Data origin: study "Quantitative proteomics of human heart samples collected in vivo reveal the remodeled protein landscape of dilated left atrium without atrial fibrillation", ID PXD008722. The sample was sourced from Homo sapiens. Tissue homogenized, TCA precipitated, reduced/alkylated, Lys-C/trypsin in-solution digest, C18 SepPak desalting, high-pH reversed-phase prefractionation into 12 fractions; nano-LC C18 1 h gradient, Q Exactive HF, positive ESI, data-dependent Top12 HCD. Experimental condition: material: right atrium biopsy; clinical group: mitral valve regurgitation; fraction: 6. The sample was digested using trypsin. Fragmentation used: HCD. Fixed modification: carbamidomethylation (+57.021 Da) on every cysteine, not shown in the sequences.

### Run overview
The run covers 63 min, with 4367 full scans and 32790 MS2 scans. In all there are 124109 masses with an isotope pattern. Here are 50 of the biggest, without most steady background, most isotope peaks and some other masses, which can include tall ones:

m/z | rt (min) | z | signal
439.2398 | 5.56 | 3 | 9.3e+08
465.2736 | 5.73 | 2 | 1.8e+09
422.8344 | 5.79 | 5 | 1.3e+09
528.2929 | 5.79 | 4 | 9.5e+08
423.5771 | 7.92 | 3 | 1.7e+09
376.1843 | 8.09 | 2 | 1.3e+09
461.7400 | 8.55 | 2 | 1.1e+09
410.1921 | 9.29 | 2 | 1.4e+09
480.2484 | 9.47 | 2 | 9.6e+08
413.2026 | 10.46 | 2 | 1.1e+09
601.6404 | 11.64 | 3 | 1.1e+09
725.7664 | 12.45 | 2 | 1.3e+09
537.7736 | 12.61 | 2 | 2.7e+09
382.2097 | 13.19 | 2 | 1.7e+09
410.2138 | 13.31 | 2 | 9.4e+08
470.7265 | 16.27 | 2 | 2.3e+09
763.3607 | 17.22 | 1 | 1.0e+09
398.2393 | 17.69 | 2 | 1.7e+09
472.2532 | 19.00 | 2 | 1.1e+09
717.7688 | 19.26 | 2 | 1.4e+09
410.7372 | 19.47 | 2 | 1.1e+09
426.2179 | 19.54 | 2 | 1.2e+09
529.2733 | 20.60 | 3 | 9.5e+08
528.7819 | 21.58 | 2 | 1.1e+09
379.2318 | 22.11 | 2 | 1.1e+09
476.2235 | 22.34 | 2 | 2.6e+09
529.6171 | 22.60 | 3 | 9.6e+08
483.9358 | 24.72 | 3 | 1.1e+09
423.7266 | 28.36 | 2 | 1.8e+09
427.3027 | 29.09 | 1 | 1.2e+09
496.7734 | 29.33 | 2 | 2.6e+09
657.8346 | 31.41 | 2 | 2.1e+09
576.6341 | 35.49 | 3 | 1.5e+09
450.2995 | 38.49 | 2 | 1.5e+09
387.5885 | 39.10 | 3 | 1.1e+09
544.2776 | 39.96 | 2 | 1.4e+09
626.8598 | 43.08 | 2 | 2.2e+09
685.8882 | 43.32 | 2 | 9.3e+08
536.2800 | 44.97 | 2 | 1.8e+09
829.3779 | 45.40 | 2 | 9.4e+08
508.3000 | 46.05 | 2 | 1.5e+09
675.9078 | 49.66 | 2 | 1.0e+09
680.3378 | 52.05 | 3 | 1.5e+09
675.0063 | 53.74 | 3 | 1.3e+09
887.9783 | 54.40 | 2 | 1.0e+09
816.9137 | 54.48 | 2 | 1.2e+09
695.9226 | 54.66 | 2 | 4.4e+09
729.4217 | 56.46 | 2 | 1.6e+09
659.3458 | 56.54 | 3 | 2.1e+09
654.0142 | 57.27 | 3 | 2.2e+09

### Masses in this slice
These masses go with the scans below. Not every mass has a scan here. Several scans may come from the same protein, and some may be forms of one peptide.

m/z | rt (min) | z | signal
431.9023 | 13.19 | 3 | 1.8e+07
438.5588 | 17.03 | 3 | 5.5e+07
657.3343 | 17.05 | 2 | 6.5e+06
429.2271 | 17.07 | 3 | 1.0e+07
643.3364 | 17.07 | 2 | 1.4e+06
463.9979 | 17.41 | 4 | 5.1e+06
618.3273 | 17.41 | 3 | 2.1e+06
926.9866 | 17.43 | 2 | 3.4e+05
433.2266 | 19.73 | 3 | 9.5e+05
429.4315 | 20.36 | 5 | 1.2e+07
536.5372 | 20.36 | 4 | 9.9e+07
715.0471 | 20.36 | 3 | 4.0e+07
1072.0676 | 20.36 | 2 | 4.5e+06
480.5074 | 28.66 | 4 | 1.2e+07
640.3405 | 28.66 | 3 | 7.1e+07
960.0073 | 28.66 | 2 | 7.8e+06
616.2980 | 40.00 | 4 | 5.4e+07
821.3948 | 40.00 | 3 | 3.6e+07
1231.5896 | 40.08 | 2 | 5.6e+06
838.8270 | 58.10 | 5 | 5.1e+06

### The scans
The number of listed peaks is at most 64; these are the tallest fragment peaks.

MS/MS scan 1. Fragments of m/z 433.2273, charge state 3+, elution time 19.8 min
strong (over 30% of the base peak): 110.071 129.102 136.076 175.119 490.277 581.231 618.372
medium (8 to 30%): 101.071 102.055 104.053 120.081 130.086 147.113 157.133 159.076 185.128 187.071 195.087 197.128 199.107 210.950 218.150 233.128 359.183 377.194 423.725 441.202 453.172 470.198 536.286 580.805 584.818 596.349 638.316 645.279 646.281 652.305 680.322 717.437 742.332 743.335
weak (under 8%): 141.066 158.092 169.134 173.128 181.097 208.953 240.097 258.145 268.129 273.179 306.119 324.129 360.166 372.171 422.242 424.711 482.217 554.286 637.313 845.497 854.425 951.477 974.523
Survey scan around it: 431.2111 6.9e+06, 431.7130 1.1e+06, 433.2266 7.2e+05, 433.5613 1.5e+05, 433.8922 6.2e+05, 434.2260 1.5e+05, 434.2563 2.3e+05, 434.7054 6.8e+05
Shortlist:
  HGEEQVKIW(ox)R [75%]
Marked peaks: 101.071 Imm-Q, 102.055 Imm-E, 110.071 Imm-H, 158.092 y1-NH3, 175.119 y1, 195.087 b2, 306.119 b3-H2O, 324.129 b3, 359.183 y2-H2O, 360.166 y2-NH3, 377.194 y2, 453.172 b4, 490.277 y3, 580.805 y9^2, 581.231 b5, 618.372 y4, 717.437 y5, 845.497 y6

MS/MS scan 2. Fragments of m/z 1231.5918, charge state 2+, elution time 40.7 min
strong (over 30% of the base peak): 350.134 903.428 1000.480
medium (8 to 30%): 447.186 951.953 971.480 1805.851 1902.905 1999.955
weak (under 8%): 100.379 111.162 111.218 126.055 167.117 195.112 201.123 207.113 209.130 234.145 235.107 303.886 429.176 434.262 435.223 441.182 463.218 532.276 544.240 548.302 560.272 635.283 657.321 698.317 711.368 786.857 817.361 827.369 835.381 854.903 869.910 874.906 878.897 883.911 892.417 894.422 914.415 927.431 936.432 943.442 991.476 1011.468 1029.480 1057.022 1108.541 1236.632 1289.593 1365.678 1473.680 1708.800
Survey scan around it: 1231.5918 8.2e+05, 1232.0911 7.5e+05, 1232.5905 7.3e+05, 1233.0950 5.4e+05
Shortlist:
  SFDIPPPPMDEKHPYYNSISK [99%]
Marked peaks: 167.117 int PP-CO, 195.112 int PP, 201.123 int SI, 207.113 a2, 234.145 y2, 235.107 b2, 350.134 b3, 434.262 y4, 435.223 a4, 441.182 int PPMD, 463.218 b4, 532.276 a5, 548.302 y5, 560.272 b5, 635.283 int PPPPMD, 657.321 b6, 698.317 int PPMDEK, 711.368 y6, 854.903 y14^2, 894.422 y15-H2O^2, 903.428 y15^2, 943.442 y16-NH3^2, 951.953 y16^2, 971.480 y8, 991.476 y17-H2O^2, 1000.480 y17^2, 1057.022 y18^2, 1108.541 y9, 1236.632 y10, 1365.678 y11, 1473.680 b13-H2O, 1708.800 y14, 1805.851 y15, 1902.905 y16, 1999.955 y17

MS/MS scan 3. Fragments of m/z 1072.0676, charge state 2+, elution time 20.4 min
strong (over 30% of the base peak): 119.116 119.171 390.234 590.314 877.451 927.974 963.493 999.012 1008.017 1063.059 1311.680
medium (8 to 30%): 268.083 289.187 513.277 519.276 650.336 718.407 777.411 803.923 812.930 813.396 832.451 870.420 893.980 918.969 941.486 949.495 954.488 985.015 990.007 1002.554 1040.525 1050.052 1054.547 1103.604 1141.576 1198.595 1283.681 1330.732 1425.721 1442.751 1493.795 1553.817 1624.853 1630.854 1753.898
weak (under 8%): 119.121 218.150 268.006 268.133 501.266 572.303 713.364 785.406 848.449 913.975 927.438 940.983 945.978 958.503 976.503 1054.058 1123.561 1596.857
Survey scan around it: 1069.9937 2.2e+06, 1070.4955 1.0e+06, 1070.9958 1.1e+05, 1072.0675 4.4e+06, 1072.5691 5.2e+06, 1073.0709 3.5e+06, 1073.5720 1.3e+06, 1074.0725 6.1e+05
Shortlist:
  LNERHYGGLTGLNKAETAAK [99%]
Marked peaks: 218.150 y2, 289.187 y3, 390.234 y4, 501.266 y5-H2O, 513.277 b4, 519.276 y5, 572.303 y6-H2O, 590.314 y6, 650.336 b5, 713.364 b13^2, 718.407 y7, 777.411 b14^2, 785.406 a6, 803.923 b15-H2O^2, 812.930 b15^2, 813.396 b6, 832.451 y8, 870.420 b7, 877.451 b16^2, 893.980 y17^2, 918.969 b17-H2O^2, 927.438 b8, 927.974 b17^2, 949.495 y18-H2O^2, 954.488 b18-H2O^2, 958.503 y18^2, 963.493 b18^2, 990.007 b19-H2O^2, 999.012 b19^2, 1002.554 y10, 1040.525 b9, 1063.059 precursor-H2O^2, 1103.604 y11, 1123.561 b10-H2O, 1141.576 b10, 1198.595 b11, 1283.681 a12, 1311.680 b12, 1330.732 y14, 1425.721 b13, 1493.795 y15, 1553.817 b14, 1596.857 a15, 1624.853 b15, 1630.854 y16, 1753.898 b16

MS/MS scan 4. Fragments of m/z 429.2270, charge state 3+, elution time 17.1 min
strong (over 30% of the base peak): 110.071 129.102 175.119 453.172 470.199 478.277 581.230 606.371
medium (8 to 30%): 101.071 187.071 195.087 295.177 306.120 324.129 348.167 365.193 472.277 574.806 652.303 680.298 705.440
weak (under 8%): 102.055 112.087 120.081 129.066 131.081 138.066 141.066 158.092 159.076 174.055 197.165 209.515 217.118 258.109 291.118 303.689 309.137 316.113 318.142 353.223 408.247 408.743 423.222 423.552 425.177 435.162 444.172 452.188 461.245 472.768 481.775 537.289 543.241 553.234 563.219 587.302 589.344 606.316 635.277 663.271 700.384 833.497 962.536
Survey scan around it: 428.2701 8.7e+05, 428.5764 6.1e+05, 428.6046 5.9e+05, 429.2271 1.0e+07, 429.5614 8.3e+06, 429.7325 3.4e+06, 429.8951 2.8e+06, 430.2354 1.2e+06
Shortlist:
  HGEEQVKIW(kyn)R [90%]
Marked peaks: 101.071 Imm-Q, 102.055 Imm-E, 110.071 Imm-H, 112.087 Imm-R-NH3, 158.092 y1-NH3, 159.076 int GE-CO, 175.119 y1, 187.071 int GE, 195.087 b2, 258.109 int EQ, 291.118 b5^2, 295.177 y4-NH3^2, 303.689 y4^2, 306.120 b3-H2O, 316.113 int GEE, 324.129 b3, 348.167 y2-NH3, 353.223 y5^2, 365.193 y2, 408.743 y6-NH3^2, 423.222 precursor-H2O^3, 423.552 precursor-NH3^3, 425.177 a4, 435.162 b4-H2O, 444.172 int GEEQ, 453.172 b4, 461.245 b8^2, 472.768 y7-H2O^2, 478.277 y3, 481.775 y7^2, 537.289 y8-H2O^2, 553.234 a5, 563.219 b5-H2O, 574.806 y9^2, 581.230 b5, 589.344 y4-NH3, 606.371 y4, 652.303 a6, 663.271 b6-NH3, 680.298 b6, 705.440 y5, 833.497 y6, 962.536 y7

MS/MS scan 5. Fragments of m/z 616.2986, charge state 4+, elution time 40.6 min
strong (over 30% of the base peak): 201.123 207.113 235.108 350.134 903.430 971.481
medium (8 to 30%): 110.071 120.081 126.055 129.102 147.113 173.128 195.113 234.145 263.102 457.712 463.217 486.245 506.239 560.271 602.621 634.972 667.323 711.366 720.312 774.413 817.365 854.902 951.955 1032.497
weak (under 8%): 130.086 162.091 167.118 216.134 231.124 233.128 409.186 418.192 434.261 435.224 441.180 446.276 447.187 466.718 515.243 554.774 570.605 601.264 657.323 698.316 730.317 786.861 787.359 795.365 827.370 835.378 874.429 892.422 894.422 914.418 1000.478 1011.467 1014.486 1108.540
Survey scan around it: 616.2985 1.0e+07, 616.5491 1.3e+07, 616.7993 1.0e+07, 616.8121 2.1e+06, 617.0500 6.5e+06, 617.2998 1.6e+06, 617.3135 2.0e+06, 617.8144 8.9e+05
Same neutral mass as scan 2, at another charge and at about the same time. Shared peaks include scan 2's y4, y6, y8, y9, y14^2, y15^2, y16^2 and y17^2.
Shortlist:
  SFDIPPPPMDEKHPYYNSISK [99%]
Marked peaks: 110.071 Imm-H, 120.081 Imm-F, 129.102 y1-H2O, 130.086 y1-NH3, 147.113 y1, 167.118 int PP-CO, 173.128 int SI-CO, 195.113 int PP, 201.123 int SI, 207.113 a2, 216.134 y2-H2O, 234.145 y2, 235.108 b2, 263.102 int FD, 350.134 b3, 434.261 y4, 435.224 a4, 441.180 int PPMD, 463.217 b4, 486.245 y8^2, 554.774 y9^2, 560.271 b5, 601.264 int PMDEK, 602.621 y15^3, 634.972 y16^3, 657.323 b6, 667.323 y17^3, 698.316 int PPMDEK, 711.366 y6, 854.902 y14^2, 874.429 y7, 894.422 y15-H2O^2, 903.430 y15^2, 951.955 y16^2, 971.481 y8, 1000.478 y17^2, 1108.540 y9

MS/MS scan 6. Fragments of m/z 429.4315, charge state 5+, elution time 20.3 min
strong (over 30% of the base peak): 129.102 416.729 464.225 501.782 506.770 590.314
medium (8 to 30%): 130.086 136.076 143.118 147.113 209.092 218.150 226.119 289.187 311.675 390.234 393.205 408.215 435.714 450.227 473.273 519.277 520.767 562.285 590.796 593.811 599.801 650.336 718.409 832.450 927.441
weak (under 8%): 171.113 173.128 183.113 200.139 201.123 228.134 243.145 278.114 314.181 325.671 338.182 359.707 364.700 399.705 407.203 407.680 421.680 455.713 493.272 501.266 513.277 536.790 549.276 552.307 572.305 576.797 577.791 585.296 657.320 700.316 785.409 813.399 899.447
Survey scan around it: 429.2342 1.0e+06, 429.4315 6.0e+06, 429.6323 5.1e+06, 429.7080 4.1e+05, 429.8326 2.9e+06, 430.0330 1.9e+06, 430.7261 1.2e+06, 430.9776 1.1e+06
Same neutral mass as scan 3, in a different charge state and at about the same time. Shared peaks include that scan's b8, y2, y3, y4, y5, y6, y7 and y8.
Shortlist:
  LNERHYGGLTGLNKAETAAK [99%]
Marked peaks: 129.102 y1-H2O, 130.086 y1-NH3, 136.076 Imm-Y, 143.118 int GL-CO, 147.113 y1, 171.113 int GL, 200.139 a2, 201.123 y2-NH3, 218.150 y2, 228.134 b2, 243.145 int NK, 278.114 int YGG, 289.187 y3, 314.181 int NKA, 325.671 b5^2, 359.707 y7^2, 390.234 y4, 407.203 b6^2, 408.215 y8-NH3^2, 416.729 y8^2, 435.714 b7^2, 455.713 b8-NH3^2, 464.225 b8^2, 473.273 y9^2, 493.272 y10-NH3^2, 501.266 y5-H2O, 501.782 y10^2, 513.277 b4, 519.277 y5, 520.767 b9^2, 552.307 y11^2, 562.285 b10-H2O^2, 572.305 y6-H2O, 590.314 y6, 590.796 b11-H2O^2, 599.801 b11^2, 650.336 b5, 718.409 y7, 785.409 a6, 813.399 b6, 832.450 y8, 899.447 a8, 927.441 b8

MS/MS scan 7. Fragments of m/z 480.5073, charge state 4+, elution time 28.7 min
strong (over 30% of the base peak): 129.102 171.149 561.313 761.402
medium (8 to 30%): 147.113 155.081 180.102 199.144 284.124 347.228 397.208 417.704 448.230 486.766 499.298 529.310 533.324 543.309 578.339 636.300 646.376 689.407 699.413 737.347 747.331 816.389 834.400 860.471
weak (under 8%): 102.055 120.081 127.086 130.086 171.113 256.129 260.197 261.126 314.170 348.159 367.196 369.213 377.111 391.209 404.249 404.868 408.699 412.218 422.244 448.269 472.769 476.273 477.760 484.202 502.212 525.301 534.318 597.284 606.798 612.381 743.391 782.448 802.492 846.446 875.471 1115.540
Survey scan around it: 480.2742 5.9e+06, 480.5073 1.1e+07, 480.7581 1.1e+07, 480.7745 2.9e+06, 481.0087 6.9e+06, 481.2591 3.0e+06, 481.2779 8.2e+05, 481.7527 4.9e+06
Shortlist:
  RYAGLKPGELPTCESLK [99%]
Marked peaks: 102.055 Imm-E, 129.102 y1-H2O, 130.086 y1-NH3, 147.113 y1, 260.197 y2, 284.124 int PGE, 347.228 y3, 377.111 int CES, 391.209 b3, 397.208 int PGEL, 408.699 y7-H2O^2, 412.218 int KPGE, 417.704 y7^2, 422.244 b8^2, 448.230 b4, 476.273 y4, 477.760 b9-H2O^2, 486.766 b9^2, 543.309 b10^2, 561.313 b5, 606.798 y11-H2O^2, 636.300 y5, 689.407 b6, 737.347 y6, 816.389 y7-H2O, 834.400 y7, 1115.540 y10-H2O

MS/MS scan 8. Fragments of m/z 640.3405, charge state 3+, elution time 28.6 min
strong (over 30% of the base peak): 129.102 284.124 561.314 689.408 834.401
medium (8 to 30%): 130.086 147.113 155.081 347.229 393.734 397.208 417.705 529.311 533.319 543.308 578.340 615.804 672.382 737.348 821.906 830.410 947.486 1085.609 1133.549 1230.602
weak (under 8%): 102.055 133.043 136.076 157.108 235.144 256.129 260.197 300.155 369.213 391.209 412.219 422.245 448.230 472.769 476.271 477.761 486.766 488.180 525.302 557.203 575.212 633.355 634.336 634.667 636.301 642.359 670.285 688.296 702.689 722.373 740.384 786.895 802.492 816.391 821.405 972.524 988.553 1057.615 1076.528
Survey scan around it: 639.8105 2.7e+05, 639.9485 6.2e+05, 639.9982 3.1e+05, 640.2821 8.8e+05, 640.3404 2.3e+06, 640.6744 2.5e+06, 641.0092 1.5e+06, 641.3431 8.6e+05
Same neutral mass as scan 7, at another charge and at about the same time. Recurring here: scan 7's y1, y2, y3, y4, y5, y6, y7 and y7^2.
Shortlist:
  RYAGLKPGELPTCESLK [99%]
Marked peaks: 102.055 Imm-E, 129.102 y1-H2O, 130.086 y1-NH3, 133.043 Imm-C(cam), 136.076 Imm-Y, 147.113 y1, 155.081 int PG, 260.197 y2, 284.124 int PGE, 300.155 int GEL, 347.229 y3, 391.209 b3, 393.734 b7^2, 397.208 int PGEL, 412.219 int KPGE, 417.705 y7^2, 422.245 b8^2, 448.230 b4, 476.271 y4, 477.761 b9-H2O^2, 486.766 b9^2, 488.180 int PTCE, 533.319 a5, 543.308 b10^2, 561.314 b5, 575.212 int PTCES, 615.804 y11^2, 633.355 b12-H2O^2, 634.336 precursor-H2O^3, 634.667 precursor-NH3^3, 636.301 y5, 642.359 b12^2, 672.382 b6-NH3, 688.296 int PTCESL, 689.408 b6, 722.373 b13^2, 737.348 y6, 786.895 b14^2, 816.391 y7-H2O, 821.405 b15-H2O^2, 821.906 b15-H2O^2 isotope, 830.410 b15^2, 834.401 y7, 947.486 y8, 972.524 b9, 1057.615 a10, 1076.528 y9, 1085.609 b10, 1133.549 y10, 1230.602 y11

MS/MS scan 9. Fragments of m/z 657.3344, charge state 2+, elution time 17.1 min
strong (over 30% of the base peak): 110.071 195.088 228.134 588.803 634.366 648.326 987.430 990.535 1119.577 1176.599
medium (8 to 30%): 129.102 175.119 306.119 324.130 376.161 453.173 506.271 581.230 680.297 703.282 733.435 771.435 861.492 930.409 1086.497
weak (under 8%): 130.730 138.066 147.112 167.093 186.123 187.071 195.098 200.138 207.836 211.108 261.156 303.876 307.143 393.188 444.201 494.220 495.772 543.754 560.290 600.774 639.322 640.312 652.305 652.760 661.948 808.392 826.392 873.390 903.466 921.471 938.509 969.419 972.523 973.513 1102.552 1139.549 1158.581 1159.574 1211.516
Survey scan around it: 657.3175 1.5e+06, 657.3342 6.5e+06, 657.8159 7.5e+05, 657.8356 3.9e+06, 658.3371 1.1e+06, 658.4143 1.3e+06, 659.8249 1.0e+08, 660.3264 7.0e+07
Compared with scan 4, the neutral mass is about 28.00 Da heavier. The peaks in common include that scan's b2, b3, b4, b5, b6 and y1. Moved by the same mass: that scan's y2 to 393.188, y3 to 506.271, y4 to 634.366, y5 to 733.435, y6 to 861.492.
Shortlist:
  HGEEQVKIW(diox)R [90%]
Marked peaks: 110.071 Imm-H, 167.093 a2, 175.119 y1, 187.071 int GE, 195.088 b2, 200.138 int QV-CO, 228.134 int QV, 306.119 b3-H2O, 324.130 b3, 376.161 y2-NH3, 393.188 y2, 453.173 b4, 495.772 y7^2, 506.271 y3, 560.290 y8^2, 581.230 b5, 588.803 y9^2, 634.366 y4, 648.326 precursor-H2O^2, 652.305 a6, 680.297 b6, 733.435 y5, 808.392 b7, 861.492 y6, 903.466 b8-H2O, 921.471 b8, 972.523 y7-H2O, 973.513 y7-NH3, 990.535 y7, 1102.552 y8-NH3, 1119.577 y8, 1139.549 b9, 1158.581 y9-H2O, 1159.574 y9-NH3, 1176.599 y9

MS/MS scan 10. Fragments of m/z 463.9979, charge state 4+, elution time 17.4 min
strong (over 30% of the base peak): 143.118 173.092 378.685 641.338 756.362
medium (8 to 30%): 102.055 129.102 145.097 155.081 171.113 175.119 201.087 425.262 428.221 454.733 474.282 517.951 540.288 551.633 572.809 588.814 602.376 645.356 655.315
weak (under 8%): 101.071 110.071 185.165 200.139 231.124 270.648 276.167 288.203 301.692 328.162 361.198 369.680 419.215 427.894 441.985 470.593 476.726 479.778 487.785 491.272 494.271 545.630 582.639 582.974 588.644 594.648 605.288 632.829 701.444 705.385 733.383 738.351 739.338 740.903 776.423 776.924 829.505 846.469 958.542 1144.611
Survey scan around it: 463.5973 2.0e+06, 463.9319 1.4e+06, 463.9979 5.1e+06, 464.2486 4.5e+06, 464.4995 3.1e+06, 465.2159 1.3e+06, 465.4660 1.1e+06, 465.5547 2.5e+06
Shortlist:
  AETAAKHGEEQVKIWR [99%]
Marked peaks: 101.071 Imm-Q, 102.055 Imm-E, 110.071 Imm-H, 173.092 a2, 175.119 y1, 201.087 b2, 301.692 y4^2, 361.198 y2, 427.894 y10^3, 470.593 y11^3, 474.282 y3, 479.778 y7^2, 494.271 y12^3, 517.951 y13^3, 551.633 y14^3, 572.809 y9^2, 594.648 y15^3, 602.376 y4, 632.829 y10-NH3^2, 641.338 y10^2, 701.444 y5, 705.385 y11^2, 740.903 y12^2, 776.423 y13^2, 776.924 y13^2 isotope, 829.505 y6, 958.542 y7, 1144.611 y9

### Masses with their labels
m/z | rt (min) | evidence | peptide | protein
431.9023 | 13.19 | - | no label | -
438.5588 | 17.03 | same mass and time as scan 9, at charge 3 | HGEEQVKIW(diox)R | PGAM2
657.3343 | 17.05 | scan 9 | HGEEQVKIW(diox)R | PGAM2
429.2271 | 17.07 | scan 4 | HGEEQVKIW(kyn)R | PGAM2
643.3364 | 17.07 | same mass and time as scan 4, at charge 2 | HGEEQVKIW(kyn)R | PGAM2
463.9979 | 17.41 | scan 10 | AETAAKHGEEQVKIWR | PGAM2
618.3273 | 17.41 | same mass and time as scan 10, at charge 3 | AETAAKHGEEQVKIWR | PGAM2
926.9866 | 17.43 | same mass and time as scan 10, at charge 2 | AETAAKHGEEQVKIWR | PGAM2
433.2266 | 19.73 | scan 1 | HGEEQVKIW(ox)R (uncertain) | PGAM2, if the peptide is right
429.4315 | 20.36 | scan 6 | LNERHYGGLTGLNKAETAAK | PGAM2 (or a close relative)
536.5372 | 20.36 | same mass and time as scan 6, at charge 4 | LNERHYGGLTGLNKAETAAK | PGAM2 (or a close relative)
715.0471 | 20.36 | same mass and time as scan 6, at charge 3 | LNERHYGGLTGLNKAETAAK | PGAM2 (or a close relative)
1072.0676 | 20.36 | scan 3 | LNERHYGGLTGLNKAETAAK | PGAM2 (or a close relative)
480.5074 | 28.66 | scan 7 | RYAGLKPGELPTCESLK | PGAM2
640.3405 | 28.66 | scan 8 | RYAGLKPGELPTCESLK | PGAM2
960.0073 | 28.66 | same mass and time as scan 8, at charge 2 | RYAGLKPGELPTCESLK | PGAM2
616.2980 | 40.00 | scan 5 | SFDIPPPPMDEKHPYYNSISK | PGAM2
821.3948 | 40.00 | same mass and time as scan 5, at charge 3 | SFDIPPPPMDEKHPYYNSISK | PGAM2
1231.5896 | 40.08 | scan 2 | SFDIPPPPMDEKHPYYNSISK | PGAM2
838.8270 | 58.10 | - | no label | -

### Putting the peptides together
- Scans 2, 3, 4, 5, 6, 7, 8, 9 and 10: 5 peptides of Phosphoglycerate mutase 2 (PGAM2, P15259). These scans cover residues 87-116, 118-138 and 141-157 of its 253 residues. 1 of the peptides could also come from a close relative. Scan 1 may belong here too.